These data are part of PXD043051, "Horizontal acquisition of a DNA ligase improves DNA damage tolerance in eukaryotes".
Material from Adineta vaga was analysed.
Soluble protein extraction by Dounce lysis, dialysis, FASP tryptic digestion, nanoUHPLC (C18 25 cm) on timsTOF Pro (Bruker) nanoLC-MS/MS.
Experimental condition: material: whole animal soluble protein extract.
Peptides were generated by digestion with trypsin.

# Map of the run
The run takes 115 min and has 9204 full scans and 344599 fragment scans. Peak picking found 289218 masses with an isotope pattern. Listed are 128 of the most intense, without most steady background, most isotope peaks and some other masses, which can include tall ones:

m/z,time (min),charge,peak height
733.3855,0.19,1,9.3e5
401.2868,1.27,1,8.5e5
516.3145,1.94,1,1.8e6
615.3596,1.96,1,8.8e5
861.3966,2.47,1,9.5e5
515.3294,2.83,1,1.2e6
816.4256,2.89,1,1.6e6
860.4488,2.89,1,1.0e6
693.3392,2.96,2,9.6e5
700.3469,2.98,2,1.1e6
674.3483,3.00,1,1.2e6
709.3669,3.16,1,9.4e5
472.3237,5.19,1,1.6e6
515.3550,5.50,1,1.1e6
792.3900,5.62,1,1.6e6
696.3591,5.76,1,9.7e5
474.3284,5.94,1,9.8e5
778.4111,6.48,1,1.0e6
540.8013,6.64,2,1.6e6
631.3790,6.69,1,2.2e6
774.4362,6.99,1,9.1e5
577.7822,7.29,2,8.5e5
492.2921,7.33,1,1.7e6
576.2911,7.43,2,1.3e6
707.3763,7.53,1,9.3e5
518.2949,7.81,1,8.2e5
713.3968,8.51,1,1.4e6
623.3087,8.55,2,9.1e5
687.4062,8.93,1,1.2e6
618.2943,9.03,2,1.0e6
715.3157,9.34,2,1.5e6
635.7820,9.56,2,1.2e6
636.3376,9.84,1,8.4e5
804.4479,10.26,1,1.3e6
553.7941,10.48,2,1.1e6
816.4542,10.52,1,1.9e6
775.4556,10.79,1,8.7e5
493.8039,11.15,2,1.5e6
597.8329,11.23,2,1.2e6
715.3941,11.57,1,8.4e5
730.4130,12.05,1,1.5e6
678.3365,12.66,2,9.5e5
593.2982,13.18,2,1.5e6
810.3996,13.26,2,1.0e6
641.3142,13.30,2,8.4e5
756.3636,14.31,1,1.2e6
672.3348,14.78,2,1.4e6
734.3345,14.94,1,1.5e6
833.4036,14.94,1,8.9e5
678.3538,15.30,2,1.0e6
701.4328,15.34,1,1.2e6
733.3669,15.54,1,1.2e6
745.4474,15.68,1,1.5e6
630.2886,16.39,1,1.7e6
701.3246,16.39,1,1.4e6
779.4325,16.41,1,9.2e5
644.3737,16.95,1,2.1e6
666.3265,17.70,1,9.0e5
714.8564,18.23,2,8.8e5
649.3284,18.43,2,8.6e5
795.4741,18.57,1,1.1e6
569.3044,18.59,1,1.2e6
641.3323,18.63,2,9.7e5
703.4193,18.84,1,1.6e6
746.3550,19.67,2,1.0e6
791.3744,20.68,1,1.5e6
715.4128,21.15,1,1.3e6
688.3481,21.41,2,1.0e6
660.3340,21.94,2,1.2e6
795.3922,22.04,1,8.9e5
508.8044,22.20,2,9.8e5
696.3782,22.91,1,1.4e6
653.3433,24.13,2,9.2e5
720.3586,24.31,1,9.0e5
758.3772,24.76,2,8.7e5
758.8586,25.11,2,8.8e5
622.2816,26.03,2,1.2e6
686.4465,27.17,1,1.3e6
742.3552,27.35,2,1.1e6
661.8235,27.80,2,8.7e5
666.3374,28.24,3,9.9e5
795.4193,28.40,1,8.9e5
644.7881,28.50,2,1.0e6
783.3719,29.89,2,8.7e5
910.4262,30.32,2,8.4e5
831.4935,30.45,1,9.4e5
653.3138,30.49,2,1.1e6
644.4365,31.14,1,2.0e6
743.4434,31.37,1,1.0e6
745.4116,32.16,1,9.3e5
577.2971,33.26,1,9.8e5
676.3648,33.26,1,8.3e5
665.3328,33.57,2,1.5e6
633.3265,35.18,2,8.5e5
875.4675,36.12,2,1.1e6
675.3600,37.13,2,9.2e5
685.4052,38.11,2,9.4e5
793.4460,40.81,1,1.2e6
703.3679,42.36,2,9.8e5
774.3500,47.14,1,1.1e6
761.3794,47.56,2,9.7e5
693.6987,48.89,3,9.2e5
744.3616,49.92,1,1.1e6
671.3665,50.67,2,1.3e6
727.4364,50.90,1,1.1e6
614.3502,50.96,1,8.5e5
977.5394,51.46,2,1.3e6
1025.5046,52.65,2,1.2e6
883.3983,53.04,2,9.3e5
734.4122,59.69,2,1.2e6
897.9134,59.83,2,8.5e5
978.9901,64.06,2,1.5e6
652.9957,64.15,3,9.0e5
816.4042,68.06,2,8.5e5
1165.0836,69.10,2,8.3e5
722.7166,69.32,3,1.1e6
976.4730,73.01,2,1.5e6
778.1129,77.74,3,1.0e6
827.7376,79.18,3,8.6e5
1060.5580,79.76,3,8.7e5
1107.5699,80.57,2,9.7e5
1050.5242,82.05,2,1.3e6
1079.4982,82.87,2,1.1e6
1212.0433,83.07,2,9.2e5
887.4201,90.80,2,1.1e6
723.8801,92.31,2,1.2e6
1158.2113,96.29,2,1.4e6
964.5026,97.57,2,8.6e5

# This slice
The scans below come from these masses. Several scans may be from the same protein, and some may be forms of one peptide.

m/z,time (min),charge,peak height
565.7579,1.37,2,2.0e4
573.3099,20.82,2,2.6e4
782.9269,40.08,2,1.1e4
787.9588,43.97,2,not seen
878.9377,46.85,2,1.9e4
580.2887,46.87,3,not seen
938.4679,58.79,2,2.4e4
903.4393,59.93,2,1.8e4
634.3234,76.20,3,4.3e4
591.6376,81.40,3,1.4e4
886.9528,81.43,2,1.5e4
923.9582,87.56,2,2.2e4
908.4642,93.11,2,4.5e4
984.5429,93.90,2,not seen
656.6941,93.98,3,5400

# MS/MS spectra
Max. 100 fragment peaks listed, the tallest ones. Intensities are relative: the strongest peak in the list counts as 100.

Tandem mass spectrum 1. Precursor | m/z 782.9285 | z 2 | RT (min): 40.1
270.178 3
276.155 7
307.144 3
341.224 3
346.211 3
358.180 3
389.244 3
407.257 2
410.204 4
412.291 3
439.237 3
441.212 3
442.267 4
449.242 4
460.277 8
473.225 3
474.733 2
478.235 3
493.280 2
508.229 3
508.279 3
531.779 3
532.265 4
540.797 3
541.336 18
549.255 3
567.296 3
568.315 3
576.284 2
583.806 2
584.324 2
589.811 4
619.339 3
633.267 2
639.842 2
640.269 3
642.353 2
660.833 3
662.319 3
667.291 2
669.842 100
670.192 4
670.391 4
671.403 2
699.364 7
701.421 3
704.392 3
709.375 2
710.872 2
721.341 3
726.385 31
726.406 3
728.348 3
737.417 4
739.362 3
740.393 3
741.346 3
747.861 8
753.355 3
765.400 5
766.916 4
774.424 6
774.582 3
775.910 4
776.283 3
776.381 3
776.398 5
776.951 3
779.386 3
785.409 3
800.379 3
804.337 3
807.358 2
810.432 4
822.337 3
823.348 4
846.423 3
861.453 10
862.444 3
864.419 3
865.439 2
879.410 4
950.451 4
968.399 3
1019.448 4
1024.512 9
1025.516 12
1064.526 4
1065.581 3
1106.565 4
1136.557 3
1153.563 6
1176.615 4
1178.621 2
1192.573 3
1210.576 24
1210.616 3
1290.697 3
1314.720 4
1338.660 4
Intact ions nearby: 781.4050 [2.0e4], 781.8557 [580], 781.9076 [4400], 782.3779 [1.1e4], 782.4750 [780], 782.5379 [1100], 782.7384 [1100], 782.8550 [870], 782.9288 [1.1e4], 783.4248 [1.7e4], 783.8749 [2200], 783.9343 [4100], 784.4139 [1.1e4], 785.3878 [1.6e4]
Marked peaks:
276.155	y2 +EK
389.244	y3 +I
460.277	y4 +A
701.421	y6 +LQ
861.453	y7 +C(cam)
1024.512	y8 +Y
1153.563	y9 +E
1210.576	y10 +G
1338.660	y11 +K
669.842	y11^2
726.385	y12^2 +L
412.291	b4
541.336	b5 +E
704.392	b6 +Y
864.419	b7 +C(cam)
1176.615	b10 +LQA
442.267	y4-H2O
1192.573	y10-H2O
660.833	y11-H2O^2
846.423	b7-H2O
774.424	p-NH3^2
Candidate peptides:
* ILKGEYC(cam)LQAIEK (prob. 0.99)

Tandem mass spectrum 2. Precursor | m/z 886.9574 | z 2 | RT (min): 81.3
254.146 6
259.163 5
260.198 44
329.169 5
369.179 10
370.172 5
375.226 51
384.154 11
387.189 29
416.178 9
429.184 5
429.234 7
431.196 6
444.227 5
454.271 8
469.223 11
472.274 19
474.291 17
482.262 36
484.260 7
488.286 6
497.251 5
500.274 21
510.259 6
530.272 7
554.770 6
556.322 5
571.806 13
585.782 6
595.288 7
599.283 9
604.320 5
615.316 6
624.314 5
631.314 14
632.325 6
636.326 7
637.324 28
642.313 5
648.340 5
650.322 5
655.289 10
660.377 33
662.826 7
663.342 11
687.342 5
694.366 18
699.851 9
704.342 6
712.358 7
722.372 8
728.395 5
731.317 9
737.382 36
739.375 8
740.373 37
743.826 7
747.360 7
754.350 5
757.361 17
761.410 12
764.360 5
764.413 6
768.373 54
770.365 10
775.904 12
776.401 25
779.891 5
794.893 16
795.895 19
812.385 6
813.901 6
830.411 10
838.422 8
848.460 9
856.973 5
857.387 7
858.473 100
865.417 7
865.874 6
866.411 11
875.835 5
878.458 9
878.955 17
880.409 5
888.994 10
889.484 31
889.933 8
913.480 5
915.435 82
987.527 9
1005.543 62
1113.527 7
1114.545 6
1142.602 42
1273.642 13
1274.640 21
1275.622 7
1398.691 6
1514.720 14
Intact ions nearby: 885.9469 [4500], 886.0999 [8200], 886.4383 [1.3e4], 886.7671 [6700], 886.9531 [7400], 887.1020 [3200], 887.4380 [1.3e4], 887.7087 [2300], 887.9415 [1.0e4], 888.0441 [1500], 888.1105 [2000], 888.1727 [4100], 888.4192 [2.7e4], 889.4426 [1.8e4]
Marked peaks:
260.198	y2 +LK
375.226	y3 +D
474.291	y4 +V
660.377	y5 +W
761.410	y6 +T
858.473	y7 +P
1005.543	y8 +F
1142.602	y9 +H
571.806	y9^2
1273.642	y10 +M
637.324	y10^2
737.382	y12^2 +SI
794.893	y13^2 +D
830.411	y14^2 +A
387.189	b4
500.274	b5 +I
631.314	b6 +M
768.373	b7 +H
915.435	b8 +F
1113.527	b10 +PT
650.322	b11^2 +W
1398.691	b12 +V
699.851	b12^2
757.361	b13^2 +D
813.901	b14^2 +L
987.527	y8-H2O
369.179	b4-H2O
482.262	b5-H2O
472.274	a5
740.373	a7
878.458	p-NH3^2
416.178	internal-MHF
469.223	internal-SIMH
484.260	internal-PTWV
599.283	internal-PTWVD
878.955	p-NH3^2 iso1
Candidate peptides:
* LADSIMHFPTWVDLK (prob. 0.99)

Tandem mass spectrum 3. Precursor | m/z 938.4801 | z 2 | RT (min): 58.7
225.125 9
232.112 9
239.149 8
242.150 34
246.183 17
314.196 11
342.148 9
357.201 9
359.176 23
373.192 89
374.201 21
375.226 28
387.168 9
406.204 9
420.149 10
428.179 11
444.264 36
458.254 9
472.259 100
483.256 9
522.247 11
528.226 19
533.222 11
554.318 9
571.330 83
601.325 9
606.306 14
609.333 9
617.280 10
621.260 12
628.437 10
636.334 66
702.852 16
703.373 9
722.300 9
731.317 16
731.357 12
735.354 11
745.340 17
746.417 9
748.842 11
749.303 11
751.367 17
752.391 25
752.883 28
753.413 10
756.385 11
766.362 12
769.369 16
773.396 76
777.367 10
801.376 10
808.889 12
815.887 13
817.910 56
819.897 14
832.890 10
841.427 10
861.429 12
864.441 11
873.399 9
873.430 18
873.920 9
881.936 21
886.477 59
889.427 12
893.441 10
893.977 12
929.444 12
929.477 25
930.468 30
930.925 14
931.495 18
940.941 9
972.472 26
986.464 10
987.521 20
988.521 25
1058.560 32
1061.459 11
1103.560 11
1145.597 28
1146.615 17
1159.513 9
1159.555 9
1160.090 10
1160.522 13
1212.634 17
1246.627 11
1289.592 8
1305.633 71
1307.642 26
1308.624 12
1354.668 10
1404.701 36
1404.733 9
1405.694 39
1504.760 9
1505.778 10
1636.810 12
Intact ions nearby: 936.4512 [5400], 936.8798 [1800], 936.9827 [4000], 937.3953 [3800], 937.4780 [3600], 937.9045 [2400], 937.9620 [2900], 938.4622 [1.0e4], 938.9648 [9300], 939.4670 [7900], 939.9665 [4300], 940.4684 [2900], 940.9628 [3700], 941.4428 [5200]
Marked peaks:
246.183	y2 +VK
375.226	y3 +E
636.334	y5 +NF
773.396	y6 +H
886.477	y7 +L
987.521	y8 +T
1058.560	y9 +A
1145.597	y10 +S
1305.633	y11 +C(cam)
1404.701	y12 +V
702.852	y12^2
752.391	y13^2 +V
817.910	y14^2 +M
881.936	y15^2 +Q
242.150	b2 +LQ
373.192	b3 +M
472.259	b4 +V
571.330	b5 +V
731.357	b6 +C(cam)
889.427	b8 +SA
1103.560	b10 +TL
1354.668	b12 +HN
751.367	b13^2 +F
815.887	b14^2 +E
808.889	y14-H2O^2
873.430	y15-NH3^2
225.125	b2-NH3
801.376	b7-NH3
972.472	b9-H2O
444.264	a4
861.429	a8
929.477	p-H2O^2
359.176	internal-QMV
1405.694	y12 iso1
Candidate peptides:
* LQMVVC(cam)SATLHNFEVK (prob. 0.99)

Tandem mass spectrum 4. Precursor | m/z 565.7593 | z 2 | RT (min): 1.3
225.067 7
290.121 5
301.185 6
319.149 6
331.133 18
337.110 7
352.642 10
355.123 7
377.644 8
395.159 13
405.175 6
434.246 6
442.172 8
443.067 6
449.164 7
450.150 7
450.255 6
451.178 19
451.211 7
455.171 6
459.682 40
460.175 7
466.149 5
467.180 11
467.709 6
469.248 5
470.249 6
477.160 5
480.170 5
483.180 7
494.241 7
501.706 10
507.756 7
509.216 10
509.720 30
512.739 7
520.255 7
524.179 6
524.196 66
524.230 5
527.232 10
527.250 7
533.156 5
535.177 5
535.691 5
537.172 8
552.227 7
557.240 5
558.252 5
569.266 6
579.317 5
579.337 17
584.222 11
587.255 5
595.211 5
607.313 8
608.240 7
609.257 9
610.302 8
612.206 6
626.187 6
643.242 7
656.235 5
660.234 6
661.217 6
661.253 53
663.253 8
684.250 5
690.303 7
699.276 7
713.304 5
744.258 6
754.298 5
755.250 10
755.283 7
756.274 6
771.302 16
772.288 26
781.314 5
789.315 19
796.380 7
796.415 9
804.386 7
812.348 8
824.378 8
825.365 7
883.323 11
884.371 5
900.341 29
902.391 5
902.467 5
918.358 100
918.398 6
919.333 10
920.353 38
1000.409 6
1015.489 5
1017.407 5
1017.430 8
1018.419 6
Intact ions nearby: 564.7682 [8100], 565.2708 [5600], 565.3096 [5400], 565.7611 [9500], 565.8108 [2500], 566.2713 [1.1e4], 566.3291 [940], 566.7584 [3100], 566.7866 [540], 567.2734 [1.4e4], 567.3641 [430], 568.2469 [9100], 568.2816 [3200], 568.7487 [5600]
Marked peaks:
467.180	y3 +C(cam)C(cam)K
524.196	y4 +G
661.253	y5 +H
331.133	y5^2
789.315	y6 +Q
395.159	y6^2
918.358	y7 +E
459.682	y7^2
1017.430	y8 +V
509.216	y8^2
607.313	b5
824.378	b7 +GC(cam)
290.121	y2-NH3
449.164	y3-H2O
450.150	y3-NH3
772.288	y6-NH3
900.341	y7-H2O
1000.409	y8-NH3
796.380	a7
557.240	p-NH3^2
483.180	internal-QHGC(cam)
Candidate peptides:
* LVEQHGC(cam)C(cam)K (prob. 0.99)

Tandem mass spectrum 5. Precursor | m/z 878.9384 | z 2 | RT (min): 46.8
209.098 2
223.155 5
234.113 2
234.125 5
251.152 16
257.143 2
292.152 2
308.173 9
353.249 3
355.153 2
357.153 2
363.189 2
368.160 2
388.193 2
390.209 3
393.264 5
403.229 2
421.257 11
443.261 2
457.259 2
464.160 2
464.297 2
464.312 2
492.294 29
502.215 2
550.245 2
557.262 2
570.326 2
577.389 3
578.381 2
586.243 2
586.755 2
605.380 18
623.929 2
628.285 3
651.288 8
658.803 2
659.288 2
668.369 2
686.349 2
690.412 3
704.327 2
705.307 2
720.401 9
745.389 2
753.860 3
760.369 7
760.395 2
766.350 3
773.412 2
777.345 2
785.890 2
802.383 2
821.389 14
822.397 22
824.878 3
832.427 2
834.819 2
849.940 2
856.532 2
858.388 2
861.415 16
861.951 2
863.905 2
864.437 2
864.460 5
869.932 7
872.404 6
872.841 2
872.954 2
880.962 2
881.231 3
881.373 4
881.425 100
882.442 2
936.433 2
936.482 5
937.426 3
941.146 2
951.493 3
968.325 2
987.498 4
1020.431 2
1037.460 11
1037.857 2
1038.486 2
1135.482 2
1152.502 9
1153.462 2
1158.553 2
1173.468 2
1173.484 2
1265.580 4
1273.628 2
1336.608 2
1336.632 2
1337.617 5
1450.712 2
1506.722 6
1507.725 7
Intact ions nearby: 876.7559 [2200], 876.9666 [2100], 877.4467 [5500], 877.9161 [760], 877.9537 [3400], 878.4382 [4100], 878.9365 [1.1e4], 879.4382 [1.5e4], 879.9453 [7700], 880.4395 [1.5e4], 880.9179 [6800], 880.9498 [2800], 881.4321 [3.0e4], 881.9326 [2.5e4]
Marked peaks:
390.209	y3 +QSR
550.245	y4 +C(cam)
651.288	y5 +T
821.389	y7 +GL
936.433	y8 +D
1037.460	y9 +T
1152.502	y10 +D
1265.580	y11 +I
1336.608	y12 +A
1506.722	y14 +GL
753.860	y14^2
822.397	y15^2 +H
251.152	b2 +LH
308.173	b3 +G
421.257	b4 +L
492.294	b5 +A
605.380	b6 +I
720.401	b7 +D
936.482	b9 +TD
1020.431	y9-NH3
1135.482	y10-NH3
223.155	a2
393.264	a4
464.297	a5
869.932	p-H2O^2
1507.725	y14 iso1
Candidate peptides:
* LHGLAIDTDGLTC(cam)QSR (prob. 0.99)

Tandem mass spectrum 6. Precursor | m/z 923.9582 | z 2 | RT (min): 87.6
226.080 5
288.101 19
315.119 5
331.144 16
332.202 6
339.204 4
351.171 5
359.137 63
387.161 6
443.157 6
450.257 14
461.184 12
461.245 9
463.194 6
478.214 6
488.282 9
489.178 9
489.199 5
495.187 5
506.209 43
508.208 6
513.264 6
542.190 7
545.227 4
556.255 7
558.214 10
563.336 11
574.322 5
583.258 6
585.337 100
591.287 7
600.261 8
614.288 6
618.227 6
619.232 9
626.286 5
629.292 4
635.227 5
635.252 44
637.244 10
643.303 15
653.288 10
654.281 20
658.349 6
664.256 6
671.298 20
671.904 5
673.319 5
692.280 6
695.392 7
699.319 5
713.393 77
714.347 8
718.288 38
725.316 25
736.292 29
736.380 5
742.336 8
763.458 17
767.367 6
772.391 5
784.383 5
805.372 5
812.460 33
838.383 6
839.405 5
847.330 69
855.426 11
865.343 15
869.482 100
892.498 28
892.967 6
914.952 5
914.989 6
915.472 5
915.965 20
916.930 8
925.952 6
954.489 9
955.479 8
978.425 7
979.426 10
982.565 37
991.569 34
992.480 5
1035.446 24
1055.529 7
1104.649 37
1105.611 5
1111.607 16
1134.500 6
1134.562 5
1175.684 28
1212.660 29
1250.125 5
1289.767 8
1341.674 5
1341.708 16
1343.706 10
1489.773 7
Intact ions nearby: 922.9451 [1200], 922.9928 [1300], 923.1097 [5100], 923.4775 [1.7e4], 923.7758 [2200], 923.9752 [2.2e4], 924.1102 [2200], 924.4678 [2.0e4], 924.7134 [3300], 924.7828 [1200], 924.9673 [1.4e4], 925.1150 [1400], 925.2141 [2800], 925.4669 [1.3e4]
Marked peaks:
488.282	y4
585.337	y5 +P
713.393	y6 +Q
812.460	y7 +V
869.482	y8 +G
982.565	y9 +L
1111.607	y10 +E
1212.660	y11 +T
1341.708	y12 +E
288.101	b2 +(ac)-MN
359.137	b3 +A
506.209	b4 +F
635.252	b5 +E
736.292	b6 +T
865.343	b7 +E
978.425	b8 +L
1035.446	b9 +G
1134.500	b10 +V
695.392	y6-H2O
736.380	y13-NH3^2
489.178	b4-NH3
618.227	b5-NH3
718.288	b6-H2O
847.330	b7-H2O
331.144	a3
478.214	a4
914.952	p-H2O^2
Candidate peptides:
* (ac)-MNAFETELGVQPEIAR (prob. 0.99)

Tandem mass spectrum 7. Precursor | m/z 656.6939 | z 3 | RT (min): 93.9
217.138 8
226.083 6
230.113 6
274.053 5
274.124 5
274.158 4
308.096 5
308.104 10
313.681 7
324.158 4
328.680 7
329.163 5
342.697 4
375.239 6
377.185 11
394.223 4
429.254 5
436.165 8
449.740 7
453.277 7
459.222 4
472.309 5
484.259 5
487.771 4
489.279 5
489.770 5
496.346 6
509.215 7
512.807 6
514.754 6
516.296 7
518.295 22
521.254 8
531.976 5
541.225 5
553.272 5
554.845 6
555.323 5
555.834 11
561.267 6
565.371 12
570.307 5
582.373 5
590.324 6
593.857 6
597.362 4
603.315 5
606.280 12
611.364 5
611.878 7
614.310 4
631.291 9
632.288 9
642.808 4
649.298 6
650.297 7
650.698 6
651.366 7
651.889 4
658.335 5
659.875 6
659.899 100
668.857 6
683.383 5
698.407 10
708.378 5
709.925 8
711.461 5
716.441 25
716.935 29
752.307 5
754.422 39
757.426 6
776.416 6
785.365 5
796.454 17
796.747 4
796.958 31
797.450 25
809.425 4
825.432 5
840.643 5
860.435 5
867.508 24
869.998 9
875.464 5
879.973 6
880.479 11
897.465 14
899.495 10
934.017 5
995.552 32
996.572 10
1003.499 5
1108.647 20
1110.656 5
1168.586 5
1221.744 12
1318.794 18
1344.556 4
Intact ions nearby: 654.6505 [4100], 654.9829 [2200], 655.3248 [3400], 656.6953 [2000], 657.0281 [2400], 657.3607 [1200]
Marked peaks:
518.295	y4
754.422	y6 +VH
867.508	y7 +I
995.552	y8 +Q
1108.647	y9 +L
1221.744	y10 +I
611.364	y10^2
1318.794	y11 +P
659.899	y11^2
716.441	y12^2 +L
796.454	y13^2 +C(cam)
869.998	y14^2 +F
934.017	y16^2 +GA
230.113	b3 +TGA
377.185	b4 +F
650.297	b6 +C(cam)L
860.435	b8 +PI
489.279	y8-H2O^2
489.770	y8-NH3^2
632.288	b6-H2O
650.698	p-H2O^3
274.124	internal-C(cam)L
308.104	internal-FC(cam)
436.165	internal-GAFC(cam)
484.259	internal-C(cam)LPI
565.371	internal-PILQI
796.958	y13^2 iso1
Candidate peptides:
* TGAFC(cam)LPILQIVHETLR (prob. 0.99)

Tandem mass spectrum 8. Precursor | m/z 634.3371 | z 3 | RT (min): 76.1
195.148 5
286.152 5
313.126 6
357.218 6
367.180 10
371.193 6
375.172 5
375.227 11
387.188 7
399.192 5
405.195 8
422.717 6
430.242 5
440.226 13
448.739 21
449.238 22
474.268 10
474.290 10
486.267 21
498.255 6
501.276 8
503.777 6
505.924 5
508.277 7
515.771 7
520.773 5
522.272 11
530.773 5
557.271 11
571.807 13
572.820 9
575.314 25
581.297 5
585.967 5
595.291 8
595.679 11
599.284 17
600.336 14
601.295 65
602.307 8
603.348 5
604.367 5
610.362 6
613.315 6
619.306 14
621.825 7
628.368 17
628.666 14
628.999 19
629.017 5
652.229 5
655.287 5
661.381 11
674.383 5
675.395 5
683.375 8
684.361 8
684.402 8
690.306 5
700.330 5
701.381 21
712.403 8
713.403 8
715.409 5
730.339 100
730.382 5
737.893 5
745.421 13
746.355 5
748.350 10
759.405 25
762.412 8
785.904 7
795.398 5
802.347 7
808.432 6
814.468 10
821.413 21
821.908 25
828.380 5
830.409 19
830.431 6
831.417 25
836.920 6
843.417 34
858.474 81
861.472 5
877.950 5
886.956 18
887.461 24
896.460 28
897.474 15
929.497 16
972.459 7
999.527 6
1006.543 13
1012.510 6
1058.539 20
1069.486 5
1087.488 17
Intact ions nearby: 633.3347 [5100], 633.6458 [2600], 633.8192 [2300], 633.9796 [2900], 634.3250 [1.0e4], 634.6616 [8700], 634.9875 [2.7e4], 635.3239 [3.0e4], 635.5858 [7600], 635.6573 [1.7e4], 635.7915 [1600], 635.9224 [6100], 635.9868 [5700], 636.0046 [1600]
Against scan 2, this peptide measures about 128.09 Da heavier. Shared peaks include scan 2's y3, y4, y7, y9^2 and y14^2. Moved by the same mass, divided by the ion's charge: scan 2's b5 to 628.368 (b6 here), b6 to 759.405 (b7 here), b7 to 896.460 (b8 here), b13^2 to 821.413 (b14^2 here), b14^2 to 877.950 (b15^2 here).
Marked peaks:
375.227	y3 +DLK
474.290	y4 +V
858.474	y7 +PTW
571.807	y9^2 +HF
830.409	y14^2
886.956	y15^2 +L
628.368	b6
759.405	b7 +M
896.460	b8 +H
448.739	b8^2
522.272	b9^2 +F
821.413	b14^2
877.950	b15^2 +L
357.218	y3-H2O
785.904	y13-H2O^2
821.908	y14-NH3^2
498.255	b5-NH3
610.362	b6-H2O
440.226	b8-NH3^2
628.666	p-NH3^3
387.188	internal-LADS
599.284	internal-PTWVD
449.238	b8^2 iso1
628.999	p-NH3^3 iso1
887.461	y15^2 iso1
Candidate peptides:
* KLADSIMHFPTWVDLK (prob. 0.99)

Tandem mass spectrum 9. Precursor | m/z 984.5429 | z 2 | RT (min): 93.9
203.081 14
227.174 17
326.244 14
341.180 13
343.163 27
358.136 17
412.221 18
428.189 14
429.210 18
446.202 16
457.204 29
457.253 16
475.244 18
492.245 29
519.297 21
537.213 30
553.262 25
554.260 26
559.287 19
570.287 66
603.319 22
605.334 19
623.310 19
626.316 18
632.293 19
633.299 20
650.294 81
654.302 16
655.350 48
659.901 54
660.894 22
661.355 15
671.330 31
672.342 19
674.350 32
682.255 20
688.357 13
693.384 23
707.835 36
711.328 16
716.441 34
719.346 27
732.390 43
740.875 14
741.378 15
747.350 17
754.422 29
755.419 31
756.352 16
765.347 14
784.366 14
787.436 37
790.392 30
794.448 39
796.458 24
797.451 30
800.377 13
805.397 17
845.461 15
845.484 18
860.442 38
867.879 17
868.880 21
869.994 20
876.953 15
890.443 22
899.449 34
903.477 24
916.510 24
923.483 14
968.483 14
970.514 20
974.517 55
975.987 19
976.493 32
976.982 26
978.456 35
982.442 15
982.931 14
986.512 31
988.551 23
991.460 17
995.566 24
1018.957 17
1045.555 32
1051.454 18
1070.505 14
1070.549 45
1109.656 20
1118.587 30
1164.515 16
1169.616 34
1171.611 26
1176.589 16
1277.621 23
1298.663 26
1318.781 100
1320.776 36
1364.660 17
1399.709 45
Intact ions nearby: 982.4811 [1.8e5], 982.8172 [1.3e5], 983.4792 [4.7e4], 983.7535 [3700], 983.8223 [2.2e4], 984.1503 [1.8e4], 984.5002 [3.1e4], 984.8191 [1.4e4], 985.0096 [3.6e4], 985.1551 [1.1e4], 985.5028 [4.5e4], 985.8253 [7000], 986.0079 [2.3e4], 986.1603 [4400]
Same neutral mass as scan 7, in a different charge state and at about the same time. Recurring here: that scan's b8, y6, y8, y11, y11^2, y12^2, y13^2 and y14^2.
Marked peaks:
655.350	y5
754.422	y6 +V
995.566	y8 +QI
1318.781	y11 +PIL
659.901	y11^2
716.441	y12^2 +L
796.458	y13^2 +C(cam)
869.994	y14^2 +F
537.213	b5
650.294	b6 +L
747.350	b7 +P
860.442	b8 +I
787.436	y13-H2O^2
632.293	b6-H2O
Candidate peptides:
* TGAFC(cam)LPILQIVHETLR (prob. 0.99)

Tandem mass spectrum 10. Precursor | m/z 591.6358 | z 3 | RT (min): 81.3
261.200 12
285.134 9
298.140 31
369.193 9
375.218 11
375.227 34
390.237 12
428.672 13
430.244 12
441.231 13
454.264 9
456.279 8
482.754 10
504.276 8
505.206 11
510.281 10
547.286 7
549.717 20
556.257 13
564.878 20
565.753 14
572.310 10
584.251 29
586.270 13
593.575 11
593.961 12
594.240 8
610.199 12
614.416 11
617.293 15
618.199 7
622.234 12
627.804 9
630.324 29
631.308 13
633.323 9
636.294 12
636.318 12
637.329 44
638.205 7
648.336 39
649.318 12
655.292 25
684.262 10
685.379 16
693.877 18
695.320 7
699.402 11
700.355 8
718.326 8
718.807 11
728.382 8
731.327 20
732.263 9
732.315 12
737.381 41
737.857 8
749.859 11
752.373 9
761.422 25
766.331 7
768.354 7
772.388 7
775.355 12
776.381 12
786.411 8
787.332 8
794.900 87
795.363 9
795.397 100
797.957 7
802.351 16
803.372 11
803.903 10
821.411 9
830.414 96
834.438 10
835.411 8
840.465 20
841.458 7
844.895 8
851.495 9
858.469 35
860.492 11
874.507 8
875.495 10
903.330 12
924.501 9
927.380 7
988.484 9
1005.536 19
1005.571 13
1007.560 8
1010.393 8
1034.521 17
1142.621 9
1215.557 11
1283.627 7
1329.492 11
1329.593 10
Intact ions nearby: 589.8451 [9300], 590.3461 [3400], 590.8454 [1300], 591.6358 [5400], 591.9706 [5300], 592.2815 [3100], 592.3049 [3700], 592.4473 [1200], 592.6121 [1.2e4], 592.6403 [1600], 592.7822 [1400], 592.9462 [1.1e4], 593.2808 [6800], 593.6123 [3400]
The same neutral mass as scan 2, in a different charge state and at about the same time. Recurring here: that scan's y6, y7, y8, y9, y10^2, y12^2, y13^2 and y14^2.
Marked peaks:
375.227	y3 +DLK
761.422	y6 +TWV
858.469	y7 +P
1005.536	y8 +F
1142.621	y9 +H
637.329	y10^2 +M
693.877	y11^2 +I
737.381	y12^2 +S
794.900	y13^2 +D
830.414	y14^2 +A
631.308	b6
456.279	y4-H2O
840.465	y7-H2O
841.458	y7-NH3
728.382	y12-H2O^2
821.411	y14-H2O^2
795.397	y13^2 iso1
Candidate peptides:
* LADSIMHFPTWVDLK (prob. 0.90)

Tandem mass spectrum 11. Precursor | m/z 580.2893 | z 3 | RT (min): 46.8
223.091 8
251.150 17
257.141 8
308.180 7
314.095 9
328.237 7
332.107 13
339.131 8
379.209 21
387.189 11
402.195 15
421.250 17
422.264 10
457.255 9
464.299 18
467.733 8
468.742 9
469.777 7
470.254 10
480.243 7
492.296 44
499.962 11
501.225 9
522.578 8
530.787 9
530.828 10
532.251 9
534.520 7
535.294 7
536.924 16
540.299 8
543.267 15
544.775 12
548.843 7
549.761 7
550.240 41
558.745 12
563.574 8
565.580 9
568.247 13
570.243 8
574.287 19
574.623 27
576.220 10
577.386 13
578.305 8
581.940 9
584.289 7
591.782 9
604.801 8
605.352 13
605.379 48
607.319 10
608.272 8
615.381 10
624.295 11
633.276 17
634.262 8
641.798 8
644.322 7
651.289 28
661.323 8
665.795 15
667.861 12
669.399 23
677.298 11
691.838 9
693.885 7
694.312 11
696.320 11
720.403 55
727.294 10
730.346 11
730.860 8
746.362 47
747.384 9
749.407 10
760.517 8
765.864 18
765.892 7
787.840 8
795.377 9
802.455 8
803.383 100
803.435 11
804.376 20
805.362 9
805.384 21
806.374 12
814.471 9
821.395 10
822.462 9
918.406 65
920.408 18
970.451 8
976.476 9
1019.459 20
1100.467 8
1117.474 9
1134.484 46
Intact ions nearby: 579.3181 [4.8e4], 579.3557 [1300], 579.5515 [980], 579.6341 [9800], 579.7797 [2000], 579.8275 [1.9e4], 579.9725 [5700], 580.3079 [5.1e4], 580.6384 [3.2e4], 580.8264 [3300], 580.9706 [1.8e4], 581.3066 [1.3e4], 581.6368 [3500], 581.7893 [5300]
Compared with scan 5, the neutral mass is about 18.02 Da lighter. Recurring here: that scan's b2, b5, b6, b7 and y4. Moved by the same mass: that scan's y5 to 633.276, y7 to 803.383, y8 to 918.406, y9 to 1019.459, y10 to 1134.484.
Marked peaks:
550.240	y4
633.276	y5 +T(-h2o)
746.362	y6 +L
803.383	y7 +G
402.195	y7^2
918.406	y8 +D
1019.459	y9 +T
1134.484	y10 +D
251.150	b2 +LH
492.296	b5 +GLA
605.379	b6 +I
720.403	b7 +D
468.742	b9^2 +TD
501.225	y9-H2O^2
558.745	y10-H2O^2
651.289	y12-NH3^2
804.376	y15-H2O^2
803.435	b8-H2O
730.346	b14-H2O^2
464.299	a5
577.386	a6
574.287	p-H2O^3
332.107	internal-DTD
379.209	internal-HGLA
387.189	internal-TDGL
574.623	p-H2O^3 iso1
Candidate peptides:
* LHGLAIDTDGLT(-h2o)C(cam)QSR (prob. 0.60)
* none of these (prob. 0.40)

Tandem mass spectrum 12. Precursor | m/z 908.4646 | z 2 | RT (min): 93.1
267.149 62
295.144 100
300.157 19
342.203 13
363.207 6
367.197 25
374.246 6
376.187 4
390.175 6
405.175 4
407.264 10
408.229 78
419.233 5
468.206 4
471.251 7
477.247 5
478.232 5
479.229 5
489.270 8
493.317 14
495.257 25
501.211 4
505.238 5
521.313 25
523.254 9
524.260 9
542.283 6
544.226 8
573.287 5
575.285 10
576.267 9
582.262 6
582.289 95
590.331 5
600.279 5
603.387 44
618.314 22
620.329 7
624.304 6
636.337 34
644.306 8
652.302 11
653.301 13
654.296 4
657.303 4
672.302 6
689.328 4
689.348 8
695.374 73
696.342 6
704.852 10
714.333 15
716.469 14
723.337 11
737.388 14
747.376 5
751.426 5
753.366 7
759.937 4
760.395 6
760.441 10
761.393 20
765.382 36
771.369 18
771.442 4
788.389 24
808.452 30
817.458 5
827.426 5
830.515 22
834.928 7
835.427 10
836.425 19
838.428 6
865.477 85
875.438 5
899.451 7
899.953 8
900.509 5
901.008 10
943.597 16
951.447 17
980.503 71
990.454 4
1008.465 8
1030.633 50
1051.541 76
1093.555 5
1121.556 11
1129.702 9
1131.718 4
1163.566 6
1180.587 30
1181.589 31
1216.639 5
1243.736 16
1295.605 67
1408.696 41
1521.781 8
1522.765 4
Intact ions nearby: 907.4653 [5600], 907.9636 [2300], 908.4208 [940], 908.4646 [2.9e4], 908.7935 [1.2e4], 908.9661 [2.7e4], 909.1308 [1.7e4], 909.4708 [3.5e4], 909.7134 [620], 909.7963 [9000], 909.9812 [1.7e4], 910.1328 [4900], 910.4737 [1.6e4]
Marked peaks:
367.197	y3 +GYK
495.257	y4 +Q
582.289	y5 +S
695.374	y6 +L
808.452	y7 +L
865.477	y8 +G
980.503	y9 +D
1051.541	y10 +A
1180.587	y11 +E
1295.605	y12 +D
1408.696	y13 +L
704.852	y13^2
1521.781	y14 +I
761.393	y14^2
834.928	y15^2 +F
295.144	b2 +FF
408.229	b3 +I
521.313	b4 +L
636.337	b5 +D
765.382	b6 +E
836.425	b7 +A
951.447	b8 +D
1008.465	b9 +G
1121.556	b10 +L
477.247	y4-H2O
478.232	y4-NH3
1163.566	y11-NH3
696.342	y13-NH3^2
747.376	b6-H2O
990.454	b9-H2O
267.149	a2
493.317	a4
737.388	a6
1093.555	a10
899.451	p-H2O^2
899.953	p-NH3^2
342.203	internal-ILD
374.246	internal-FIL
489.270	internal-FILD
835.427	y15^2 iso1
1181.589	y11 iso1
Candidate peptides:
* FFILDEADGLLSQGYK (prob. 0.99)

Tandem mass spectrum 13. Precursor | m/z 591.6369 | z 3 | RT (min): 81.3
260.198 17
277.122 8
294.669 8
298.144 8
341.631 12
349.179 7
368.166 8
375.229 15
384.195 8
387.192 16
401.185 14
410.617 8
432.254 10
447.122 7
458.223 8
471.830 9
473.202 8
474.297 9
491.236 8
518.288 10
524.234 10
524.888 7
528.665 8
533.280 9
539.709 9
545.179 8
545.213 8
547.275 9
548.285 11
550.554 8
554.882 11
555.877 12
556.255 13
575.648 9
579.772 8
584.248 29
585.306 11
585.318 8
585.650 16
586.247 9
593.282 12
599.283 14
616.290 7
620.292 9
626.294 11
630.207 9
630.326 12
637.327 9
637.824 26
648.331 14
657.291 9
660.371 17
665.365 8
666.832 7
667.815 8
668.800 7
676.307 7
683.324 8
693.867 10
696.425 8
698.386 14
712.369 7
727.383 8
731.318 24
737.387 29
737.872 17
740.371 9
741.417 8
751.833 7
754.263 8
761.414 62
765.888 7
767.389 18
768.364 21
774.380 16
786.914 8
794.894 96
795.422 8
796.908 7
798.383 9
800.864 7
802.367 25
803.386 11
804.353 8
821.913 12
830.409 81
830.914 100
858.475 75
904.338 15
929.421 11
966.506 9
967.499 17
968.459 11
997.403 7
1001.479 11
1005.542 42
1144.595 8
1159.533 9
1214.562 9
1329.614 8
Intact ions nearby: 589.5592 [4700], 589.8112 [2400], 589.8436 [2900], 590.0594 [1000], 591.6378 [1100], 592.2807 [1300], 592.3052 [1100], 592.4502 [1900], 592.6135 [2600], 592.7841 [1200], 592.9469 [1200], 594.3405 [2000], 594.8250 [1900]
Same precursor as scan 10 and at about the same time. Recurring here: that scan's y6, y7, y8, y10^2, y11^2, y12^2, y13^2 and y14^2.
Marked peaks:
260.198	y2 +LK
375.229	y3 +D
474.297	y4 +V
660.371	y5 +W
761.414	y6 +T
858.475	y7 +P
1005.542	y8 +F
637.327	y10^2 +MH
693.867	y11^2 +I
737.387	y12^2 +S
794.894	y13^2 +D
830.409	y14^2 +A
387.192	b4
768.364	b7 +IMH
458.223	b8^2 +F
821.913	y14-NH3^2
401.185	internal-WVD
599.283	internal-PTWVD
712.369	internal-PTWVDL
830.914	y14^2 iso1
Candidate peptides:
* LADSIMHFPTWVDLK (prob. 0.99)

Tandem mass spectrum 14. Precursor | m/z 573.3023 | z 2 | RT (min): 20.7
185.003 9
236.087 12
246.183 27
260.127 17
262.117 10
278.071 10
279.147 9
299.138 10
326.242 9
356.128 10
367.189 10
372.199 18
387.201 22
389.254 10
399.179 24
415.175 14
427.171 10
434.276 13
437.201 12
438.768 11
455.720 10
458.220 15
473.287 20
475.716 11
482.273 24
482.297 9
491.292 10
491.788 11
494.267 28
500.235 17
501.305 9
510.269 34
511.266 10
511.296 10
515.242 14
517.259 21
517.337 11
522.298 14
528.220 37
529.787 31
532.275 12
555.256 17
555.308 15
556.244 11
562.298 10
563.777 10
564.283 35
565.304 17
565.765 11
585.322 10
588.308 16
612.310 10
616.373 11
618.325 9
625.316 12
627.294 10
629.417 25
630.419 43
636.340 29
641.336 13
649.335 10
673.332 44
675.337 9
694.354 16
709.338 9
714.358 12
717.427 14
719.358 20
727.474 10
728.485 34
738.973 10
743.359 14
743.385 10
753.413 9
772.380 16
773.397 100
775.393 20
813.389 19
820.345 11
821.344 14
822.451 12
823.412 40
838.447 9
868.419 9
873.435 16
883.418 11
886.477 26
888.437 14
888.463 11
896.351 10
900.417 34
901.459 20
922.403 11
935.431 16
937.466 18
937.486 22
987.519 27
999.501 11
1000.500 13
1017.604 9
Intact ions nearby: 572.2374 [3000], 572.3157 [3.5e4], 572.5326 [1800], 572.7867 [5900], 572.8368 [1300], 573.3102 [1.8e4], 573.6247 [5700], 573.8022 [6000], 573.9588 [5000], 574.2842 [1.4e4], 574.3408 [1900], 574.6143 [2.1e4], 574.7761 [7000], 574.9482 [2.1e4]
Relative to scan 3, the neutral mass is about 730.36 Da lighter. Shared peaks include scan 3's y2, y5, y6, y7 and y8.
Marked peaks:
246.183	y2 +VK
522.298	y4 +FE
636.340	y5 +N
773.397	y6 +H
387.201	y6^2
886.477	y7 +L
987.519	y8 +T
494.267	y8^2
529.787	y9^2 +A
260.127	b3 +SAT
510.269	b5 +LH
900.417	b8 +NFE
999.501	b9 +V
618.325	y5-H2O
482.273	a5
399.179	internal-HNF
528.220	internal-HNFE
1000.500	b9 iso1
Candidate peptides:
* SATLHNFEVK (prob. 0.99)

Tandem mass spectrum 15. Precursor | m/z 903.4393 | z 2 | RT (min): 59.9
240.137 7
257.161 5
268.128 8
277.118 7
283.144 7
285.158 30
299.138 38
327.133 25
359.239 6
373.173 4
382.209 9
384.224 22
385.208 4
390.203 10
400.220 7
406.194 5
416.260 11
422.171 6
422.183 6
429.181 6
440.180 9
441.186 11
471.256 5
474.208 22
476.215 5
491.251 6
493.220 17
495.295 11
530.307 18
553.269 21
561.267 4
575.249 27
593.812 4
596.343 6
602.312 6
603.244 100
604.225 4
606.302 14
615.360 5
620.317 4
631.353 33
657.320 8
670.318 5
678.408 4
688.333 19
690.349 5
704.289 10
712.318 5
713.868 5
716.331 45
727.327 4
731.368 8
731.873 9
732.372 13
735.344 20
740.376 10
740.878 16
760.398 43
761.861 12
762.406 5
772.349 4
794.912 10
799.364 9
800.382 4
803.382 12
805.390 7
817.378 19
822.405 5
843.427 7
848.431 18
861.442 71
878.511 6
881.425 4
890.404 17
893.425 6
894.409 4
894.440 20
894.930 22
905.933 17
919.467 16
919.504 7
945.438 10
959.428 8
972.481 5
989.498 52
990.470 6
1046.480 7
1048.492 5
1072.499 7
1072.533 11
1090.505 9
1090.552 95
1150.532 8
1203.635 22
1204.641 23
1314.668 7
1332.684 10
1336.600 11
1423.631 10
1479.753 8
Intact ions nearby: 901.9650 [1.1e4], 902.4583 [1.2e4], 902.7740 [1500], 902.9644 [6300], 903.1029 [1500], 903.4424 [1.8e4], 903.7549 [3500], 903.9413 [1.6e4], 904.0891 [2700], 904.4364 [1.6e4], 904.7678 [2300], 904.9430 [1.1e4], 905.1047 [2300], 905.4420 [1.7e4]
Marked peaks:
359.239	y3 +IAR
416.260	y4 +G
530.307	y5 +N
843.427	y8 +TDP
1072.533	y10 +TQ
1314.668	y12 +EI
327.133	b2 +YY
299.138	a2
893.425	p-H2O^2
Candidate peptides:
* YYYEITQTDPNGIAR isolated at M+2 (prob. 0.65)
* none of these (prob. 0.35)

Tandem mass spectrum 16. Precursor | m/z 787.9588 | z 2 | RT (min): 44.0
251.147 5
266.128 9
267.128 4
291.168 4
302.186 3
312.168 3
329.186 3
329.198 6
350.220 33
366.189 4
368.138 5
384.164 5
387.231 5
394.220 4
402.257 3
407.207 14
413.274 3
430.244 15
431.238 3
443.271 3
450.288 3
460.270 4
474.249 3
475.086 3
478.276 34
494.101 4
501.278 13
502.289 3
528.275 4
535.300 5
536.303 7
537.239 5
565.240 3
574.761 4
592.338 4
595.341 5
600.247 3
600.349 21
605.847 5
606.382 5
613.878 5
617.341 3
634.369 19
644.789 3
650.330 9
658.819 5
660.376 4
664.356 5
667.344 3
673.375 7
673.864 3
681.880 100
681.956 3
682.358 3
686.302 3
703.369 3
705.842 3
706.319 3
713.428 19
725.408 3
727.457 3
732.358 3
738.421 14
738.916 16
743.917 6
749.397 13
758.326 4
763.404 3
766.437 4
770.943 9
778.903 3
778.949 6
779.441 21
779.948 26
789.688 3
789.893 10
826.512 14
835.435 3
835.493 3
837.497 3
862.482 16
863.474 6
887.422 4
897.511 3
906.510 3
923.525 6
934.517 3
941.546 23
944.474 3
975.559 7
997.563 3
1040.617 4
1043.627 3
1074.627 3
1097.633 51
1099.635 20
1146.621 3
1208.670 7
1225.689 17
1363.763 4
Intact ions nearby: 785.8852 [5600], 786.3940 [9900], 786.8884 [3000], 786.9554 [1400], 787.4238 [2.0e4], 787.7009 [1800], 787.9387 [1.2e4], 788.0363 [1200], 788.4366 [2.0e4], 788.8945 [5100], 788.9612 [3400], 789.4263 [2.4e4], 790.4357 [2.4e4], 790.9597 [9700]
Marked peaks:
329.198	y3 +PGR
430.244	y4 +T
501.278	y5 +A
600.349	y6 +V
713.428	y7 +I
826.512	y8 +I
941.546	y9 +D
1040.617	y10 +V
1097.633	y11 +G
1225.689	y12 +Q
681.880	y13^2 +H
738.421	y14^2 +L
350.220	b3 +VLH
478.276	b4 +Q
535.300	b5 +G
634.369	b6 +V
749.397	b7 +D
862.482	b8 +I
975.559	b9 +I
1074.627	b10 +V
312.168	y3-NH3
923.525	y9-H2O
1208.670	y12-NH3
673.375	y13-NH3^2
460.270	b4-H2O
617.341	b6-NH3
778.949	p-H2O^2
779.441	p-NH3^2
266.128	internal-HQ
738.916	y14^2 iso1
779.948	p-NH3^2 iso1
Candidate peptides:
* VLHQGVDIIVATPGR (prob. 0.99)

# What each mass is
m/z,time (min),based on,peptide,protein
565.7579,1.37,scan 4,LVEQHGC(cam)C(cam)K,a variant or close relative of ATP-dependent RNA helicase (A0A814LP90)
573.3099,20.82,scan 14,SATLHNFEVK,ATP-dependent RNA helicase (A0A814LP90)
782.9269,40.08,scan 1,ILKGEYC(cam)LQAIEK,a variant or close relative of ATP-dependent RNA helicase (A0A814LP90)
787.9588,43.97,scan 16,VLHQGVDIIVATPGR,a variant or close relative of ATP-dependent RNA helicase (A0A814LP90)
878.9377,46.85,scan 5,LHGLAIDTDGLTC(cam)QSR,ATP-dependent RNA helicase (A0A814LP90)
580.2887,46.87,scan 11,LHGLAIDTDGLT(-h2o)C(cam)QSR (uncertain),"ATP-dependent RNA helicase (A0A814LP90), if the peptide is right"
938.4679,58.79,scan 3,LQMVVC(cam)SATLHNFEVK,a variant or close relative of ATP-dependent RNA helicase (A0A814LP90)
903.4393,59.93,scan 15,YYYEITQTDPNGIAR isolated at M+2 (uncertain),"ATP-dependent RNA helicase (A0A814LP90), if the peptide is right"
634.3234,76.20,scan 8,KLADSIMHFPTWVDLK,ATP-dependent RNA helicase (A0A814LP90)
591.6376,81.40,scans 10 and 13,LADSIMHFPTWVDLK,ATP-dependent RNA helicase (A0A814LP90)
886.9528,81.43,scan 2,LADSIMHFPTWVDLK,ATP-dependent RNA helicase (A0A814LP90)
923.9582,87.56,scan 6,(ac)-MNAFETELGVQPEIAR,ATP-dependent RNA helicase (A0A814LP90)
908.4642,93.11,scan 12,FFILDEADGLLSQGYK,ATP-dependent RNA helicase (A0A814LP90)
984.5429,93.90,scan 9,TGAFC(cam)LPILQIVHETLR,ATP-dependent RNA helicase (A0A814LP90)
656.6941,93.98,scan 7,TGAFC(cam)LPILQIVHETLR,ATP-dependent RNA helicase (A0A814LP90)

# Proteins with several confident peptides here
- Scans 1, 2, 3, 4, 5, 6, 7, 8, 9, 10, 12, 13, 14 and 16: 11 peptides of ATP-dependent RNA helicase (EDS130_LOCUS18331, A0A814LP90, Adineta ricciae) or of its close relatives. Scans 11 and 15 may belong here too.